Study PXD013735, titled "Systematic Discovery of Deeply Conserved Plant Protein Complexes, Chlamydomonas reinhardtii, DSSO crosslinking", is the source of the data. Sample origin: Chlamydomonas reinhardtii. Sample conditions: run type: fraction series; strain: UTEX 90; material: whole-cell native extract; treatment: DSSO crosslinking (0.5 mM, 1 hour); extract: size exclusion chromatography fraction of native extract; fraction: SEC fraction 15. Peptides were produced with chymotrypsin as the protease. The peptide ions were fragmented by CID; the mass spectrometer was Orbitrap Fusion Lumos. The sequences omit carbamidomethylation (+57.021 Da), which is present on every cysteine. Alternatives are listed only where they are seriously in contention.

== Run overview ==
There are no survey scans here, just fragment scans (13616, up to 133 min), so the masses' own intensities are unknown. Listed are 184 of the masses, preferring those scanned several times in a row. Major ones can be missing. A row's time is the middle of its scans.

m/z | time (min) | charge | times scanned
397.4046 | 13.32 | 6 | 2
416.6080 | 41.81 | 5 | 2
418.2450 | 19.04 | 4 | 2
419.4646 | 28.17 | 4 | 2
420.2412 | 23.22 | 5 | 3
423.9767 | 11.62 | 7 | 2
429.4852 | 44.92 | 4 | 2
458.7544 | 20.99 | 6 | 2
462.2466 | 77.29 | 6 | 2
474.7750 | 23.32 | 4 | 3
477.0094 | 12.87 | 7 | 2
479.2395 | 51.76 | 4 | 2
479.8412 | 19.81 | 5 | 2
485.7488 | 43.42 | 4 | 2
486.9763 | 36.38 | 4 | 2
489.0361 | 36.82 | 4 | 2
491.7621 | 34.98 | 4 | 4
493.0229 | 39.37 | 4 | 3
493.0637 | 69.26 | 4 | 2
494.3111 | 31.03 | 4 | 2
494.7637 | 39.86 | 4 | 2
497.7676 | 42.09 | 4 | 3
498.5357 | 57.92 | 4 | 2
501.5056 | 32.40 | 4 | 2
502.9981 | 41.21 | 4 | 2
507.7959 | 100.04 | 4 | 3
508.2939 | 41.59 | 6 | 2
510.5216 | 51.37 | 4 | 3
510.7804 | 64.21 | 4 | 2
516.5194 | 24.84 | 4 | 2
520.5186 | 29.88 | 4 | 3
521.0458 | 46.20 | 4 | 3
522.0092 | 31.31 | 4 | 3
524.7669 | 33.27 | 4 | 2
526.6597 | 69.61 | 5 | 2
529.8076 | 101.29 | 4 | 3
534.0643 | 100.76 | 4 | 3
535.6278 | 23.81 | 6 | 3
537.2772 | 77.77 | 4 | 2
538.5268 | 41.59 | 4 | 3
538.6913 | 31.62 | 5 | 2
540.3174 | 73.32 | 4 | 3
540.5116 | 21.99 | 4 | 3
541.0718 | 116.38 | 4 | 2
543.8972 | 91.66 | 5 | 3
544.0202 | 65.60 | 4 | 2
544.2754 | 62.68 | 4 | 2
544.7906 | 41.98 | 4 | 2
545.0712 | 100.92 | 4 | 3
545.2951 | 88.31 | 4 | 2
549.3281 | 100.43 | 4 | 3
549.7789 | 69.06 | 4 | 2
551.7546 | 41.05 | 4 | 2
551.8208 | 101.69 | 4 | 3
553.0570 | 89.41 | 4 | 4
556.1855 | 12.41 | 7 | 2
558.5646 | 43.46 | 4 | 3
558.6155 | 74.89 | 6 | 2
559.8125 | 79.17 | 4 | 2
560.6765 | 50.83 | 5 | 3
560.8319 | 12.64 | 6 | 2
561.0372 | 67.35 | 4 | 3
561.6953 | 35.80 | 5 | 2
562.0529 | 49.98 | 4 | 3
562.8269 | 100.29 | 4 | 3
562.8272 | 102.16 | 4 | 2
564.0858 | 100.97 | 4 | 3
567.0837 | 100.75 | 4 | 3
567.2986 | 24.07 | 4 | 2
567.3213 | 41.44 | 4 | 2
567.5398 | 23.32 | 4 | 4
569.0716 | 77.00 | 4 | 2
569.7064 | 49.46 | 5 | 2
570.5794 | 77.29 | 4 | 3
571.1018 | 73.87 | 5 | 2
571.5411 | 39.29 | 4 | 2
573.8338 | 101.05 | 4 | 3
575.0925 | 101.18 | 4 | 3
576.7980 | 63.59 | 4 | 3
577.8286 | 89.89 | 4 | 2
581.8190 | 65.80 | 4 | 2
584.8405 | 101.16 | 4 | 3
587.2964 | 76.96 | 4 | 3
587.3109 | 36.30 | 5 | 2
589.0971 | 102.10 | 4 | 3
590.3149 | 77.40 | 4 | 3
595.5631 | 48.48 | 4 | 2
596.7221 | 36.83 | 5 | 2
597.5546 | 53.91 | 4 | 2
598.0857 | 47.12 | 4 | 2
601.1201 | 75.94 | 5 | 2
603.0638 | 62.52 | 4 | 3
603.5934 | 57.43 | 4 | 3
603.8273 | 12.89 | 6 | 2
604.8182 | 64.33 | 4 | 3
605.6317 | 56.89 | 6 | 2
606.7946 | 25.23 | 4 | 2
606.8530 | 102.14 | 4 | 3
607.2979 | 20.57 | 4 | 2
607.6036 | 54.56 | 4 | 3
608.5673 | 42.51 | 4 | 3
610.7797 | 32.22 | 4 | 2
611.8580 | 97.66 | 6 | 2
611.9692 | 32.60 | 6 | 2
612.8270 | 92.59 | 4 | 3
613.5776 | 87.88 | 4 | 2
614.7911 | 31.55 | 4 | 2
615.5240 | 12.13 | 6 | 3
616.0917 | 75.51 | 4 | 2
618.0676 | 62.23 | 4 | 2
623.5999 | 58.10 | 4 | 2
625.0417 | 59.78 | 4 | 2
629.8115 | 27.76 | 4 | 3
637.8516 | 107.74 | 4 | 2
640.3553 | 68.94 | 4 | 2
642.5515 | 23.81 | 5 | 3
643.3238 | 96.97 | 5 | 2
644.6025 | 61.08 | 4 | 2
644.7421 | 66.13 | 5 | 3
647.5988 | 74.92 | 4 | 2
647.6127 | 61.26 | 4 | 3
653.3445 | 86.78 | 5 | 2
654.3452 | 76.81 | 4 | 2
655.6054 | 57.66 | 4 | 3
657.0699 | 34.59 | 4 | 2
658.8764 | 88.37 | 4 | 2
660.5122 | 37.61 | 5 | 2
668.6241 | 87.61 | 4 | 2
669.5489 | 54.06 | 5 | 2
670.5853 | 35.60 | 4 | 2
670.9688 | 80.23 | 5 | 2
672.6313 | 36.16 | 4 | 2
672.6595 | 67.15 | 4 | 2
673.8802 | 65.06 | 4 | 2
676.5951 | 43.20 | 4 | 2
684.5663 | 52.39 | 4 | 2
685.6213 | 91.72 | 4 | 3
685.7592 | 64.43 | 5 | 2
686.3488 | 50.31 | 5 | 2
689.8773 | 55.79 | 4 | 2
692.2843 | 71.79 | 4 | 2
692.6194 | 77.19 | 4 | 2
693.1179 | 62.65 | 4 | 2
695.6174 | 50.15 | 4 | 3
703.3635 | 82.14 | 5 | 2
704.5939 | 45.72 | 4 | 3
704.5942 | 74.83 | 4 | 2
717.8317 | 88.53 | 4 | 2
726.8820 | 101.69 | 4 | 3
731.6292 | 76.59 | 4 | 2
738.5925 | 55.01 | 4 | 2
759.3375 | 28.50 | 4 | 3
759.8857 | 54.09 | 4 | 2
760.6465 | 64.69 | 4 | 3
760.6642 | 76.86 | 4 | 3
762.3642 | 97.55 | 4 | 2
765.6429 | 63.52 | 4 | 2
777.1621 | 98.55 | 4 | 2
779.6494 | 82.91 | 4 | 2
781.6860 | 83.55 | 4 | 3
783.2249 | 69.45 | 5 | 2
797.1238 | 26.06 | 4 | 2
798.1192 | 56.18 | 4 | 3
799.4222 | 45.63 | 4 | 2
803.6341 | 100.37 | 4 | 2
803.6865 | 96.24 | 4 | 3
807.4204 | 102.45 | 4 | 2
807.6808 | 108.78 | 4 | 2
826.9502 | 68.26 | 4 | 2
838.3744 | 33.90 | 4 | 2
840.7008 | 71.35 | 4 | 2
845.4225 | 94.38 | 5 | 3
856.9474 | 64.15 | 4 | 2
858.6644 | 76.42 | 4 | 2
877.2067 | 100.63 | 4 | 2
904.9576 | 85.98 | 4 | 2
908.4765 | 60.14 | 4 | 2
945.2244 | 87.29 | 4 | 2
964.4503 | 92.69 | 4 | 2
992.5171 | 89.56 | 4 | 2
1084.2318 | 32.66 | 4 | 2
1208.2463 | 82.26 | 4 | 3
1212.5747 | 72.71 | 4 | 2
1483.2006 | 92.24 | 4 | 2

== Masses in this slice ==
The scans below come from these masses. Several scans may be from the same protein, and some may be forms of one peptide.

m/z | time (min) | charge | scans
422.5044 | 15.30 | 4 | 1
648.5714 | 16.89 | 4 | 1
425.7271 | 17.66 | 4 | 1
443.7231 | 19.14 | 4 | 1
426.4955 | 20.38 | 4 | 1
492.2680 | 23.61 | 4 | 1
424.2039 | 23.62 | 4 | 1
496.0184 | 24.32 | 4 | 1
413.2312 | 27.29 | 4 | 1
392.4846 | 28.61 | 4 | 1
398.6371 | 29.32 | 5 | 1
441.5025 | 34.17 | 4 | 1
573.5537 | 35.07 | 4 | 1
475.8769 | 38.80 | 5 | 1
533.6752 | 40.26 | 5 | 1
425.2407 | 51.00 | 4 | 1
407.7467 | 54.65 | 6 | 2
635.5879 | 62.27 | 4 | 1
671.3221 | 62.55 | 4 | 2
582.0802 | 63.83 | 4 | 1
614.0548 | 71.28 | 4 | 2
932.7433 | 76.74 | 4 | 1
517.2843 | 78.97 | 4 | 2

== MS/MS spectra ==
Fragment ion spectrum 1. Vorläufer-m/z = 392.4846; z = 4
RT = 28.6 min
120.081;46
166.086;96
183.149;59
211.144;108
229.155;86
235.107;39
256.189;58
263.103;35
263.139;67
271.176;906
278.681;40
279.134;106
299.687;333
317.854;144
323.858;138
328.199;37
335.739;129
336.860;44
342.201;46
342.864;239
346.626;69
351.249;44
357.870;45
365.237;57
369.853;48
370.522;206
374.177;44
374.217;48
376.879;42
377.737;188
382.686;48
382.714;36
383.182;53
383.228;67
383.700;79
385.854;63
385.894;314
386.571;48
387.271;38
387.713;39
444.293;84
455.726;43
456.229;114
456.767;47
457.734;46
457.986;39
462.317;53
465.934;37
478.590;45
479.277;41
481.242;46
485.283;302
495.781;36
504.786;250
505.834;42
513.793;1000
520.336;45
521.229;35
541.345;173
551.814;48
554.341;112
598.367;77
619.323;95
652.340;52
Interpreted peaks: 387.271 (y3+), 444.293 (y4+), 541.345 (y5+), 271.176 (y5++), 598.367 (y6+), 299.687 (y6++), 328.199 (y7++), 456.767 (b8++), 485.283 (b9++), 323.858 (b9+++), 513.793 (b10++), 342.864 (b10+++), 479.277 (b14+++), 504.786 (b10-H2O++)
Possible sequences:
1. RRSIIANTGGPGVRL (confidence 90%)
Source protein: Right handed beta helix domain-containing protein (CHLRE_09g401050v5, A0A2K3DCU8)

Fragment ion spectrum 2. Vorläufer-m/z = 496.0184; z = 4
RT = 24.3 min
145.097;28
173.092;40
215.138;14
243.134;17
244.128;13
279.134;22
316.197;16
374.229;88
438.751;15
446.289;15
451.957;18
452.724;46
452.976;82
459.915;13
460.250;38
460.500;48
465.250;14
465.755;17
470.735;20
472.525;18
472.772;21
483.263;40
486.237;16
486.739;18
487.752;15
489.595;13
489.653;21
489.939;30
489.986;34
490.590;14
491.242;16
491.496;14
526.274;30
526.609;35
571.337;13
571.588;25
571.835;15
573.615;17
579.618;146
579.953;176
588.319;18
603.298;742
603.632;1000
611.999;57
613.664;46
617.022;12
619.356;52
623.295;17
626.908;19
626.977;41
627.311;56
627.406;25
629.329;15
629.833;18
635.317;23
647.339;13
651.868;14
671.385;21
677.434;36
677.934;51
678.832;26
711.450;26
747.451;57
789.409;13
Interpreted peaks: no assignments
Possible sequences: unassigned

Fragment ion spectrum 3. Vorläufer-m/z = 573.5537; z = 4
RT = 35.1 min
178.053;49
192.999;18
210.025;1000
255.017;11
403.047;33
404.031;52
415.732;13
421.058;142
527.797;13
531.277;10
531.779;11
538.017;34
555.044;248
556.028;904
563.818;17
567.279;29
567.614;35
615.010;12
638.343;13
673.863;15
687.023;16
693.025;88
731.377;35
Interpreted peaks: 531.277 (y8++), 638.343 (y10++), 673.863 (y11++), 731.377 (y12++), 693.025 (y17+++), 415.732 (b7++), 531.779 (y8++ 13C)
Possible sequences:
1. TLIRM[Oxidation]QADATLPVEQRRNY (confidence 90%)
Source protein: Mitochondrial substrate carrier protein (CHLRE_16g672650v5, A0A2K3CVN0)

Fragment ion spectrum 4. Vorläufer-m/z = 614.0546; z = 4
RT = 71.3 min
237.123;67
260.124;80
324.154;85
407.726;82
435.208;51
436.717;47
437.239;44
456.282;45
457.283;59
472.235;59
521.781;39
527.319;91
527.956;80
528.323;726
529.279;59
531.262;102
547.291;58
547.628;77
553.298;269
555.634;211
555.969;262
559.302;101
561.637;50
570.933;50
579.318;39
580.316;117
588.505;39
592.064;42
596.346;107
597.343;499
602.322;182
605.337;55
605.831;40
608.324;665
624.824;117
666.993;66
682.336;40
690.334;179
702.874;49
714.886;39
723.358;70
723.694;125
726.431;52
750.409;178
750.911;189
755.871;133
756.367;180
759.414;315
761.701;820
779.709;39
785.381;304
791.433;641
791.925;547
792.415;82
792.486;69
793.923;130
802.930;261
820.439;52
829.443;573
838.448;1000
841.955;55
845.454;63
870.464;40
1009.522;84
Interpreted peaks: 624.824 (y10++), 682.336 (y11++), 755.871 (y12++), 690.334 (y17+++), 723.358 (y18+++), 761.701 (y19+++), 785.381 (y20+++), 436.717 (b8++), 472.235 (b9++), 723.694 (y18+++ 13C), 756.367 (y12++ 13C)
Possible sequences:
1. VADVACKQAFDWPDKPKPSFF (confidence 90%)
Source protein: SRCR domain-containing protein (CHLRE_10g458800v5, A8I0W3)

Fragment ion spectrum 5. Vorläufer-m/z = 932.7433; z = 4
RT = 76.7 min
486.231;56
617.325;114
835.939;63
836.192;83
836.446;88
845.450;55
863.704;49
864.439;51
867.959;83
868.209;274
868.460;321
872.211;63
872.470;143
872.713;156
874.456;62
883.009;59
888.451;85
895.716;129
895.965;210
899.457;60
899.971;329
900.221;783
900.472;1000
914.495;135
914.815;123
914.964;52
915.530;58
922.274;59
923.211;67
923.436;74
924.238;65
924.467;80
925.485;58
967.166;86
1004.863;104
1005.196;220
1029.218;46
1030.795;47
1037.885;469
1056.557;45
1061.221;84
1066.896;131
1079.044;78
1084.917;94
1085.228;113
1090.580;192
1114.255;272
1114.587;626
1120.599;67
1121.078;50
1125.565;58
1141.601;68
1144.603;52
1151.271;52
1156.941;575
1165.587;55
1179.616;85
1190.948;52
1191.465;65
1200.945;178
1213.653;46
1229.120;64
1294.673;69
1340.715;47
Interpreted peaks: 617.325 (y6+), 1179.616 (y23++), 1029.218 (y30+++), 1056.557 (b21++), 1120.599 (b22++), 967.166 (b28+++), 1004.863 (b29+++), 1037.885 (b30+++), 1066.896 (b31+++), 1090.580 (b32+++), 1114.255 (b33+++), 1156.941 (b34+++), 835.939 (y16-NH3++), 836.446 (y16-NH3++ 13C), 1005.196 (b29+++ 13C), 1114.587 (b33+++ 13C)
Possible sequences:
1. SARLSQVSAQLTQAEEAAKAAKTERDSALVSAAQQL (confidence 90%)
Source protein: Uncharacterized protein (CHLRE_06g278255v5, A0A2K3DPC8)

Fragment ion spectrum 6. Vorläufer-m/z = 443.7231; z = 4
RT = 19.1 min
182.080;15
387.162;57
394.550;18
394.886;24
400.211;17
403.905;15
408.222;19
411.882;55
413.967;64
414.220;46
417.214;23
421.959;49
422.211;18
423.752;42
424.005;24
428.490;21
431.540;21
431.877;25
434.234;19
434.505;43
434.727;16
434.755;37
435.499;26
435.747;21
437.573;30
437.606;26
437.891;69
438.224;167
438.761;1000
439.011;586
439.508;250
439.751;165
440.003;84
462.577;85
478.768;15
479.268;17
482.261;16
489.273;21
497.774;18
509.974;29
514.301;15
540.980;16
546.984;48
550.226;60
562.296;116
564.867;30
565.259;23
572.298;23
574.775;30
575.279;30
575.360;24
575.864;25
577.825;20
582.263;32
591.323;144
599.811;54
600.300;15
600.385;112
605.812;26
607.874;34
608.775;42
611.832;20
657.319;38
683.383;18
Interpreted peaks: 182.080 (y1+), 497.774 (y8++), 562.296 (y9++), 611.832 (y10++), 408.222 (y10+++), 462.577 (y11+++), 387.162 (b3+), 550.226 (b4+)
Possible sequences:
1. RDDYVEKDRSRGIY (confidence 90%)
Source protein: Ribulose bisphosphate carboxylase large chain (rbcL, P00877)

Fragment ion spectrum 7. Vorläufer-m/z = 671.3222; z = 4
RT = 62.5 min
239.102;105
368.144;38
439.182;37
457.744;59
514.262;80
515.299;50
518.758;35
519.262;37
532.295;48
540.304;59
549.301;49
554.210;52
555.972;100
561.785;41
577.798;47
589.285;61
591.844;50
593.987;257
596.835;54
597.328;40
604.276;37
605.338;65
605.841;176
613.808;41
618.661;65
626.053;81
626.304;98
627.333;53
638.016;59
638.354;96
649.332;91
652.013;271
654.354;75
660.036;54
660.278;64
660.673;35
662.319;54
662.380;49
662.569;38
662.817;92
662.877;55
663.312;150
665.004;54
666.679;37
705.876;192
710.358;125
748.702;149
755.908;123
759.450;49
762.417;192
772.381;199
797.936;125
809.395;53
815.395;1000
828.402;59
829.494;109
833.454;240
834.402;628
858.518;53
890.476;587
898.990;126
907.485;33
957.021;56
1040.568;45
Interpreted peaks: 239.102 (y2+), 368.144 (y3+), 439.182 (y4+), 554.210 (y5+), 710.358 (b20+++), 748.702 (b21+++), 815.395 (b23+++), 834.402 (b24+++)
Possible sequences:
1. DLKGDGSKIQIMADARNSDLDAEGY (confidence 90%)
Source protein: Lysine--tRNA ligase (CHLRE_03g160500v5, A8J7C8)

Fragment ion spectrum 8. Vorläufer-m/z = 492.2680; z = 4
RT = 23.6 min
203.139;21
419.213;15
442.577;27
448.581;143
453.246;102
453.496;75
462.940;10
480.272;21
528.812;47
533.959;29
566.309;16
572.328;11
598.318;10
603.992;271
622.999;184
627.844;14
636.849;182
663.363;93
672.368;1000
Interpreted peaks: 603.992 (y15+++), 453.246 (y15++++), 622.999 (y16+++), 453.496 (y15++++ 13C)
Possible sequences:
1. VGPPH[Oxidation]GIQVERDKLNKY (confidence 15%)
2. VGP[Oxidation]PHGIQVERDKLNKY (confidence 10%)
3. VGPP[Oxidation]HGIQVERDKLNKY (confidence 10%)
Localization is not certain.
Source protein: Ribulose bisphosphate carboxylase large chain (rbcL, P00877), if the peptide is right

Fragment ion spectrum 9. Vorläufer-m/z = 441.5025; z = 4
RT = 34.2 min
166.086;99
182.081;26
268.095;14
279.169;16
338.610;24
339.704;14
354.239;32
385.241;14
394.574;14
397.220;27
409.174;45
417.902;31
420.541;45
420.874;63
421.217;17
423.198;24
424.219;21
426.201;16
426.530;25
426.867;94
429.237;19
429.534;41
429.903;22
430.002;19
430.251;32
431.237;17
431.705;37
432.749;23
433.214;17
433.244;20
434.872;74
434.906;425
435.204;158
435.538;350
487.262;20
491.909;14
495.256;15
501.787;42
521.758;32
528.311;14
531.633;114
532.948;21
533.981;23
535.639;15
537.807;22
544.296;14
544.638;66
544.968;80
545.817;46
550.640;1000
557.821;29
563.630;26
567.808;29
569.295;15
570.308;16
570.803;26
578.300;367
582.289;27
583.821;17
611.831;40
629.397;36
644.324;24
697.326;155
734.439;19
Interpreted peaks: 182.081 (y1+), 424.219 (y3+), 495.256 (y4+), 582.289 (y5+), 433.244 (y8++), 545.817 (y10++), 531.633 (y14+++), 550.640 (y15+++), 394.574 (b11+++), 734.439 (b14++)
Possible sequences:
1. LGCTIKPKLGLSAKNY (confidence 99%)
Source protein: Ribulose bisphosphate carboxylase large chain (rbcL, P00877)

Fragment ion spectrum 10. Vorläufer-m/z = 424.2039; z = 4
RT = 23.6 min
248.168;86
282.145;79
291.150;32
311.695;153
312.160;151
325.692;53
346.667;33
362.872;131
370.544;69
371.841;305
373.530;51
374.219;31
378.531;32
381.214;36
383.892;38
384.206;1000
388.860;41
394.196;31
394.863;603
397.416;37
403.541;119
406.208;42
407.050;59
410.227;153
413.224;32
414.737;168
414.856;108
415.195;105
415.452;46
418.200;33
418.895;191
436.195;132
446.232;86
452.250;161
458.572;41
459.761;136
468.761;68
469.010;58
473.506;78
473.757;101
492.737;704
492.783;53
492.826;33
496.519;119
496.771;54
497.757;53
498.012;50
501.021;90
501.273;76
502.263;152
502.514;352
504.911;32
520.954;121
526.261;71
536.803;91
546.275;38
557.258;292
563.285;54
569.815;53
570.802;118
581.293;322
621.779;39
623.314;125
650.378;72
Interpreted peaks: 381.214 (y3+), 452.250 (y4+), 581.293 (y5+), 291.150 (y5++), 436.195 (b7++), 492.737 (b8++), 557.258 (b9++), 371.841 (b9+++), 621.779 (b10++), 414.856 (b10+++), 504.911 (b13+++), 563.285 (y5-H2O+), 282.145 (y5-H2O++), 346.667 (y6-H2O++)
Possible sequences:
1. CRRPDADLEEAKAY (confidence 90%)
Source protein: Uncharacterized protein (CHLRE_12g546600v5, A8IYA1)

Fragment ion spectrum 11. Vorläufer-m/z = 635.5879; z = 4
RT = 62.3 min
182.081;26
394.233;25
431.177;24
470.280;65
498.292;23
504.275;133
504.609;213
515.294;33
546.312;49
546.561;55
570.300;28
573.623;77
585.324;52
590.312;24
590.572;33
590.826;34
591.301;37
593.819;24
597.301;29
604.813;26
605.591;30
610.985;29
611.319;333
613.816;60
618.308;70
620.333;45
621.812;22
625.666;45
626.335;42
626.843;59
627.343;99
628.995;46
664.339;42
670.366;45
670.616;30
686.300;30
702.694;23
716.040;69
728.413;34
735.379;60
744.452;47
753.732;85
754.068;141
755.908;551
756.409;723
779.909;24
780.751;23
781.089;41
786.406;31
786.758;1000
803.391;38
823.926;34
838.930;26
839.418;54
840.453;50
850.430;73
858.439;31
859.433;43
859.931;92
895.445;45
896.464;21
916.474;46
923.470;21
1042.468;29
Interpreted peaks: no assignments
Possible sequences: unidentified

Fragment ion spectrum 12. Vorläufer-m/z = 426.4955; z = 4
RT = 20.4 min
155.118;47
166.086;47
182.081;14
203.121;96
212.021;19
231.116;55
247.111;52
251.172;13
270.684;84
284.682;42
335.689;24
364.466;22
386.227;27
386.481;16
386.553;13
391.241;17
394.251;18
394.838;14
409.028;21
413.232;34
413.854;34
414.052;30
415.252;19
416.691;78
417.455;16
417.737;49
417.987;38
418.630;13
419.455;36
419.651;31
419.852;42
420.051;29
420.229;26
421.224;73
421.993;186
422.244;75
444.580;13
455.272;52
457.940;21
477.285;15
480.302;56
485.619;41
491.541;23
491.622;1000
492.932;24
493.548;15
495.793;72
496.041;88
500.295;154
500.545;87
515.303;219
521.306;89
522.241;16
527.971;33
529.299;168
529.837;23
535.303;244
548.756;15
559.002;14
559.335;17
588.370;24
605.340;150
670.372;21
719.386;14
Interpreted peaks: 251.172 (y5++), 480.302 (y9++), 529.837 (y10++), 415.252 (y12+++), 457.940 (y13+++), 491.622 (y14+++), 535.303 (y15+++), 231.116 (b2+), 203.121 (a2+), 421.993 (prec-H2O++++), 422.244 (prec-H2O++++ 13C)
Possible sequences:
1. VMTQANVSRSKAVKAL (confidence 90%)
Source protein: NAC-A/B domain-containing protein (CHLRE_15g635600v5, A0A2K3CWF7)

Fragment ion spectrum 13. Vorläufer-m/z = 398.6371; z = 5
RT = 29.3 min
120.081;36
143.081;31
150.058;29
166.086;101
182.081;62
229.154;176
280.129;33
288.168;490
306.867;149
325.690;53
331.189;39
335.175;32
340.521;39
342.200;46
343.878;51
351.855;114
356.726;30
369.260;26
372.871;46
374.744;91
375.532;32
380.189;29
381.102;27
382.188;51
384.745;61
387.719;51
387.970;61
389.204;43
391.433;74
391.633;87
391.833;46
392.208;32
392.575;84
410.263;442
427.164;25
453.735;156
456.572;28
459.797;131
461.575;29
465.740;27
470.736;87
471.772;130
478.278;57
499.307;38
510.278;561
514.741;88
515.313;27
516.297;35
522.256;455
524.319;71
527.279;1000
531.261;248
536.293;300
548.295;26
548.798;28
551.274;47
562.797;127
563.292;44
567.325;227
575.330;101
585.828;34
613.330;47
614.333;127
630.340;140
Interpreted peaks: 166.086 (y1+), 374.744 (y6++), 410.263 (y7++), 459.797 (y8++), 306.867 (y8+++), 524.319 (y9++), 356.726 (b6++), 471.772 (b8++), 536.293 (b9++), 585.828 (b10++), 515.313 (y9-H2O++), 120.081 (Imm-F)
Possible sequences:
1. TRNKLVTEEVAAKVRKF (confidence 90%)
Source protein: Uridine 5'-monophosphate synthase (CHLRE_01g048950v5, A0A2K3E7W9)

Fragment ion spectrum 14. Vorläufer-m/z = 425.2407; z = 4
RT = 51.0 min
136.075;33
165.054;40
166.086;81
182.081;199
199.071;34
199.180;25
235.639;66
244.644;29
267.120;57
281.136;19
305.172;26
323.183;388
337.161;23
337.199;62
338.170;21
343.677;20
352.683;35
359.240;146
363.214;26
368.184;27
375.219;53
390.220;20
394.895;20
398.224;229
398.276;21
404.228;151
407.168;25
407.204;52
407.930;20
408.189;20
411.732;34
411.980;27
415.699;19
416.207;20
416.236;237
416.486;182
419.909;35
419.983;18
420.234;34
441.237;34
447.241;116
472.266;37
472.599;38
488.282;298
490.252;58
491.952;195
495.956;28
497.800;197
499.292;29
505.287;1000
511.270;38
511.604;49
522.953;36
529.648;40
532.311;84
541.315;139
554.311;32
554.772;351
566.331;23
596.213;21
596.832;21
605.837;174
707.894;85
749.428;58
Interpreted peaks: 359.240 (y3+), 488.282 (y4+), 244.644 (y4++), 352.683 (y6++), 497.800 (b9++), 541.315 (b10++), 605.837 (b11++), 404.228 (b11+++), 447.241 (b12+++), 522.953 (b14+++), 235.639 (y4-H2O++), 343.677 (y6-H2O++), 532.311 (b10-H2O++), 596.832 (b11-H2O++)
Possible sequences:
1. KVKLPADLESEEARL (confidence 55%)
Source protein: Lysine--tRNA ligase (CHLRE_03g160500v5, A8J7C8), if the peptide is right

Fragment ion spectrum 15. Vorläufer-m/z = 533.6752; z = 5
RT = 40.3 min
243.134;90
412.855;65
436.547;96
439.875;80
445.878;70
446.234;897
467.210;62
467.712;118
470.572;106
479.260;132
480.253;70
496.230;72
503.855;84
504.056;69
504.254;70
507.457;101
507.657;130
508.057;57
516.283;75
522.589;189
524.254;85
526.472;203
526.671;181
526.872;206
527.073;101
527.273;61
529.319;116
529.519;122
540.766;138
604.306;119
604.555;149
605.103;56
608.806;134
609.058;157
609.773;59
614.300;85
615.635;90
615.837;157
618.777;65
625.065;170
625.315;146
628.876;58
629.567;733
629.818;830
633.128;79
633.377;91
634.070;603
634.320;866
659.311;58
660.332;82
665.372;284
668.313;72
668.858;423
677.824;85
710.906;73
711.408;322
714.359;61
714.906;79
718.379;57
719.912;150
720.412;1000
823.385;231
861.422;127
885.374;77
Interpreted peaks: 615.837 (y11++), 665.372 (y12++), 714.906 (y13++), 496.230 (b9++), 618.777 (b12++), 412.855 (b12+++), 668.313 (b13++), 445.878 (b13+++), 609.773 (b12-H2O++), 659.311 (b13-H2O++)
Possible sequences:
1. RMSGGDHLHSGTVVGKLEGEREVTL (confidence 60%)
Source protein: Ribulose bisphosphate carboxylase large chain (rbcL, P00877), if the peptide is right

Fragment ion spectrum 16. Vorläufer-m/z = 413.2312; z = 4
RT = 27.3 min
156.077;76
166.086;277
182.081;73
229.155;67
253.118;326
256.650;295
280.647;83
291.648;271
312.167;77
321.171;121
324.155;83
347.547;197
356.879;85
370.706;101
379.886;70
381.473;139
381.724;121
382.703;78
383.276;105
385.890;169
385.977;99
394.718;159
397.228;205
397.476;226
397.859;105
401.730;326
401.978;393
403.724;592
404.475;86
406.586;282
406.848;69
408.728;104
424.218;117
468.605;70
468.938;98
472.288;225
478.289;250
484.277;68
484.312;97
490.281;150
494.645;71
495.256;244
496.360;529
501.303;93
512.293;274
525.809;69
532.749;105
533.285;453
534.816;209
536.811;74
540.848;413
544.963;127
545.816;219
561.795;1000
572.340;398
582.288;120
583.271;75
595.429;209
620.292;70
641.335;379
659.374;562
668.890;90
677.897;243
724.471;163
Compared with scan 9, the neutral mass is about 113.09 Da lighter. Recurring here: that scan's y1+, y3+, y4+, y5+ and y10++. Moved by the same mass, divided by the ion's charge: that scan's b11+++ to 356.879 (b10+++ here), b14++ to 677.897 (b13++ here).
Interpreted peaks: 182.081 (y1+), 424.218 (y3+), 495.256 (y4+), 582.288 (y5+), 291.648 (y5++), 545.816 (y10++), 478.289 (y13+++), 280.647 (b5++), 534.816 (b10++), 356.879 (b10+++), 385.890 (b11+++), 677.897 (b13++), 490.281 (b14+++), 536.811 (y10-H2O++), 525.809 (b10-H2O++), 668.890 (b13-H2O++), 408.728 (prec-H2O++++)
Possible sequences:
1. GCTIKPKLGLSAKNY (confidence 99%)
Source protein: Ribulose bisphosphate carboxylase large chain (rbcL, P00877)

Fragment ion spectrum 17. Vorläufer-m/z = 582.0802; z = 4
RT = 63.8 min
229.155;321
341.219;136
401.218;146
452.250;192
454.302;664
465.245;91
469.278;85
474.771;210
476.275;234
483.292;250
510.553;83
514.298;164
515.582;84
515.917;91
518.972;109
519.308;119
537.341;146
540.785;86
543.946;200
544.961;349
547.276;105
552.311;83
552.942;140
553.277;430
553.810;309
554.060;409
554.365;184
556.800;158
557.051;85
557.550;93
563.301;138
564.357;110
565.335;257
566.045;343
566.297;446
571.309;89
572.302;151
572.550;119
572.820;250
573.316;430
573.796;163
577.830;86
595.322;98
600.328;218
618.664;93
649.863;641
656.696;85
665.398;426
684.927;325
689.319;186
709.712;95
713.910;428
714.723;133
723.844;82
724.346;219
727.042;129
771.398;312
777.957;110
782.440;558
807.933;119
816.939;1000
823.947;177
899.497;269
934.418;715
Interpreted peaks: 600.328 (y11++), 649.863 (y12++), 713.910 (y13++), 476.275 (y13+++), 777.957 (y14++), 518.972 (y14+++), 771.398 (b7+), 899.497 (b8+), 514.298 (b9++), 618.664 (b17+++), 563.301 (y10-NH3++), 519.308 (y14+++ 13C)
Possible sequences:
1. ASEREVVKKVGRDAQEALARL (confidence 90%)
Source protein: Uncharacterized protein (CHLRE_06g278255v5, A0A2K3DPC8)

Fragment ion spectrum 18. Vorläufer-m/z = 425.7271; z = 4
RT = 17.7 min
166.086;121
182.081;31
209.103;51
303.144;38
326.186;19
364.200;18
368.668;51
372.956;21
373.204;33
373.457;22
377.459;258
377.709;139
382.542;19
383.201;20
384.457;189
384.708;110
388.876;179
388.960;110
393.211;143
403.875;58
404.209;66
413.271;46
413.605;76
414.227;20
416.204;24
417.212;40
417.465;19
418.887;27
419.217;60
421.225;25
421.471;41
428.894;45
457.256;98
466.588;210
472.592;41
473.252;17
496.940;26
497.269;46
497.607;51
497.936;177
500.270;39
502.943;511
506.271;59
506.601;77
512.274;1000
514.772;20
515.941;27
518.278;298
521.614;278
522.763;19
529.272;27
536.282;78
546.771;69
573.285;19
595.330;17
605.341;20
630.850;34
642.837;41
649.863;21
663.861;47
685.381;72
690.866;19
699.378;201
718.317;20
Interpreted peaks: 166.086 (y1+), 303.144 (y2+), 473.252 (y4+), 388.876 (y9+++), 497.936 (y12+++), 521.614 (y13+++), 209.103 (b2+), 536.282 (b5+), 326.186 (b8+++), 364.200 (b9+++), 642.837 (b11++), 428.894 (b11+++), 699.378 (b12++), 466.588 (b12+++), 512.274 (b13+++), 690.866 (b12-NH3++), 421.225 (prec-H2O++++), 421.471 (prec-NH3++++)
Possible sequences:
1. HAVIDRQRNHGIHF (confidence 99%)
Source protein: Ribulose bisphosphate carboxylase large chain (rbcL, P00877)

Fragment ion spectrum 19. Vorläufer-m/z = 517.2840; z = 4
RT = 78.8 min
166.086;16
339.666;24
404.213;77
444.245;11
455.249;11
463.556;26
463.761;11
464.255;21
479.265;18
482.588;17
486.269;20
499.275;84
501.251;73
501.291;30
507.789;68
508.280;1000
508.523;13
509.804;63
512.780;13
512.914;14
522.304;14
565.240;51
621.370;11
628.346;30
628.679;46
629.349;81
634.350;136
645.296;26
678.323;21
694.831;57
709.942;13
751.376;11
Interpreted peaks: 166.086 (y1+), 522.304 (y4+), 621.370 (y5+), 444.245 (b11+++), 482.588 (b12+++), 634.350 (b16+++), 512.780 (prec-H2O++++)
Possible sequences:
1. RQRYLDLIANSDVRSIF (confidence 90%)
Source protein: Lysine--tRNA ligase (CHLRE_03g160500v5, A8J7C8)

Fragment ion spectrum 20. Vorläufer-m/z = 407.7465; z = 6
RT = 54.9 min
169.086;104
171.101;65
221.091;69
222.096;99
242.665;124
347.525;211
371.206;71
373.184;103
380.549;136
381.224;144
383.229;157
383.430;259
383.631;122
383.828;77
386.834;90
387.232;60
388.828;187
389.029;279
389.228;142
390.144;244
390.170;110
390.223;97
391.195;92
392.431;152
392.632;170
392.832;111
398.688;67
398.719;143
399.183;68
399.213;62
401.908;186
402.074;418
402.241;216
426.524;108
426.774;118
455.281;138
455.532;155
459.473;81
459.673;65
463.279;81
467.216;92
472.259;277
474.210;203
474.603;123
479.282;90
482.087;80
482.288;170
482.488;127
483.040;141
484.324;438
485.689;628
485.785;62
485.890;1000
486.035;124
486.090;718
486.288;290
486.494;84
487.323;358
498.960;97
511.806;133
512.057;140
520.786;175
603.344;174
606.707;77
Interpreted peaks: 484.324 (y4+), 242.665 (y4++), 606.707 (y15+++), 381.224 (b3-NH3+)
Possible sequences:
1. QRLPEDLQPRLRDKLVPRVL (confidence 60%)
Source protein: Guanine nucleotide-binding protein subunit beta-like protein (CHLRE_12g495650v5, A0A2K3D224), if the peptide is right

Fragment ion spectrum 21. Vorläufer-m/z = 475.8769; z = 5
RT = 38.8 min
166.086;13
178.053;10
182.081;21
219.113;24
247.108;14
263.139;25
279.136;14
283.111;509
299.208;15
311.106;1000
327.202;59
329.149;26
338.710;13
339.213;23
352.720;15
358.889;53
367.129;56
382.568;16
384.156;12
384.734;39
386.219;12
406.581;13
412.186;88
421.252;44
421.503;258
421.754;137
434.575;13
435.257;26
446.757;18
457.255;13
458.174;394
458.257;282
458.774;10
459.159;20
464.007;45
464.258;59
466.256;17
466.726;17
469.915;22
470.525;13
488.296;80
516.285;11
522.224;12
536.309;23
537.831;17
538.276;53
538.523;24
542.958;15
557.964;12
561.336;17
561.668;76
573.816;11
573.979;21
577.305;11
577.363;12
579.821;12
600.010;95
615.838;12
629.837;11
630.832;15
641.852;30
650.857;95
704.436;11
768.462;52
Interpreted peaks: no assignments
Possible sequences: no reliable match

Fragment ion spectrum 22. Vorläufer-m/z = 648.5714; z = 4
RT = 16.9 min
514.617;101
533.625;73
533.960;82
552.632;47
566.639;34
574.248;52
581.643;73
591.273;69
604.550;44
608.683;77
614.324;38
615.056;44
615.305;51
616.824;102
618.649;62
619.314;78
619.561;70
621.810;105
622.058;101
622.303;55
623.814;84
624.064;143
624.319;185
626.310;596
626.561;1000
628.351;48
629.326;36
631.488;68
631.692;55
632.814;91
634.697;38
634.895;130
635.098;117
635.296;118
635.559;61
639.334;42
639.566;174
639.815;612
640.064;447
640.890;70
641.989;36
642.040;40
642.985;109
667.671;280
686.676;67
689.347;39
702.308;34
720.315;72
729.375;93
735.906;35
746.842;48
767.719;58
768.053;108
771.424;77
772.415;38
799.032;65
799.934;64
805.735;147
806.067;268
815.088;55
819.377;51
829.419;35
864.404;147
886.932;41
Interpreted peaks: 591.273 (y6+), 720.315 (y7+), 735.906 (b16++), 771.424 (b17++), 514.617 (b17+++), 799.934 (b18++), 533.625 (b18+++), 552.632 (b19+++), 581.643 (b20+++), 667.671 (b22+++), 686.676 (b23+++), 729.375 (b24+++), 767.719 (b25+++), 805.735 (b26+++), 574.248 (y6-NH3+), 702.308 (y7-H2O+), 533.960 (b18+++ 13C), 768.053 (b25+++ 13C), 806.067 (b26+++ 13C)
Possible sequences:
1. KAREAAAKAASTVSAGAGGSEEGKDNSA (confidence 90%)
Source protein: Inner membrane ALBINO3-like protein 2, chloroplastic (ALB3.2, Q8LKI3)

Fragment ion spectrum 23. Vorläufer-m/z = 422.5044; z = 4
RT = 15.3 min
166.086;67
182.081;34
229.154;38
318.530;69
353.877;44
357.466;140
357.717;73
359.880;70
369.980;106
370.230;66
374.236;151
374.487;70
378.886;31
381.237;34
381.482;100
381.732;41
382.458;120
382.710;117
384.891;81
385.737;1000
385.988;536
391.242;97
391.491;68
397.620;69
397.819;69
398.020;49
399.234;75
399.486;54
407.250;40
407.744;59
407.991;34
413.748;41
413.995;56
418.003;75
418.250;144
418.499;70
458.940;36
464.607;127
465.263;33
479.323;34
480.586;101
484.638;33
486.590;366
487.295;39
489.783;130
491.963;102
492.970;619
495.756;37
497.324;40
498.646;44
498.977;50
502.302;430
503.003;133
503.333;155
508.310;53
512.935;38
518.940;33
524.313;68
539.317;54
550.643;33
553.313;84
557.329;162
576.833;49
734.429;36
Interpreted peaks: 166.086 (y1+), 734.429 (y7+), 553.313 (y10++), 458.940 (y12+++), 491.963 (y13+++), 318.530 (b8+++), 418.003 (prec-H2O++++), 418.250 (prec-NH3++++), 418.499 (prec-NH3++++ 13C)
Possible sequences:
1. GRVIRSQRKGRGGIF (confidence 85%)
Source protein: Uncharacterized protein (CHLRE_12g535851v5, A0A2K3D552)

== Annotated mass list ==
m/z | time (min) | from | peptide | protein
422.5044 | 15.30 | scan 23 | GRVIRSQRKGRGGIF | Uncharacterized protein (A0A2K3D552)
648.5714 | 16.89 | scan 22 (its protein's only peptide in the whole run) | KAREAAAKAASTVSAGAGGSEEGKDNSA | ALB3.2 (rests on one peptide)
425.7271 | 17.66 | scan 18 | HAVIDRQRNHGIHF | rbcL
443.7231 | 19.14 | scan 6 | RDDYVEKDRSRGIY | rbcL
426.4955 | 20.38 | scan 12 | VMTQANVSRSKAVKAL | NAC-A/B domain-containing protein (A0A2K3CWF7)
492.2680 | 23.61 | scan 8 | VGPPH[Oxidation]GIQVERDKLNKY (only a guess) | rbcL, if the peptide is right
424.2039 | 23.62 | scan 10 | CRRPDADLEEAKAY | Uncharacterized protein (A8IYA1)
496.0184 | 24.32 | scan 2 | no label | -
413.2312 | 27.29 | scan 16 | GCTIKPKLGLSAKNY | rbcL
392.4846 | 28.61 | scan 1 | RRSIIANTGGPGVRL | Right handed beta helix domain-containing protein (A0A2K3DCU8)
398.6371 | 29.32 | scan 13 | TRNKLVTEEVAAKVRKF | Uridine 5'-monophosphate synthase (A0A2K3E7W9)
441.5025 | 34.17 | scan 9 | LGCTIKPKLGLSAKNY | rbcL
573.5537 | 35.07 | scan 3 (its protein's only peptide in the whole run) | TLIRM[Oxidation]QADATLPVEQRRNY | Mitochondrial substrate carrier protein (A0A2K3CVN0) (rests on one peptide)
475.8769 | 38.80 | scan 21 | no label | -
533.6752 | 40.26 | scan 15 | RMSGGDHLHSGTVVGKLEGEREVTL (uncertain) | rbcL, if the peptide is right
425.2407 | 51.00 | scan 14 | KVKLPADLESEEARL (uncertain) | Lysine--tRNA ligase (A8J7C8), if the peptide is right
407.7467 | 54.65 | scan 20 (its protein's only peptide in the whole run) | QRLPEDLQPRLRDKLVPRVL (uncertain) | Guanine nucleotide-binding protein subunit beta-like protein (A0A2K3D224), if the peptide is right (rests on one peptide)
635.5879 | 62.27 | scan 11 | no label | -
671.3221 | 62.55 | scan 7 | DLKGDGSKIQIMADARNSDLDAEGY | Lysine--tRNA ligase (A8J7C8)
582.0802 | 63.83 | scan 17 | ASEREVVKKVGRDAQEALARL | Uncharacterized protein (A0A2K3DPC8)
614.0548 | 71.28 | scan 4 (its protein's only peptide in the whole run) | VADVACKQAFDWPDKPKPSFF | SRCR domain-containing protein (A8I0W3) (rests on one peptide)
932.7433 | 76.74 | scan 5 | SARLSQVSAQLTQAEEAAKAAKTERDSALVSAAQQL | Uncharacterized protein (A0A2K3DPC8)
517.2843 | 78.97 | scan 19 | RQRYLDLIANSDVRSIF | Lysine--tRNA ligase (A8J7C8)

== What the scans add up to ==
- Scans 5 and 17: 2 peptides of Uncharacterized protein (CHLRE_06g278255v5, A0A2K3DPC8). These scans cover residues 412-432 and 777-812 of its 1033 residues.
- Scans 6, 9, 16 and 18: 4 peptides of Ribulose bisphosphate carboxylase large chain (rbcL, P00877). These scans cover residues 170-185, 298-311 and 350-363 of its 475 residues. Scans 8 and 15 may belong here too.
- Scans 7 and 19: 2 peptides of Lysine--tRNA ligase (CHLRE_03g160500v5, A8J7C8). These scans cover residues 153-177 and 236-252 of its 591 residues. Scan 14 may belong here too.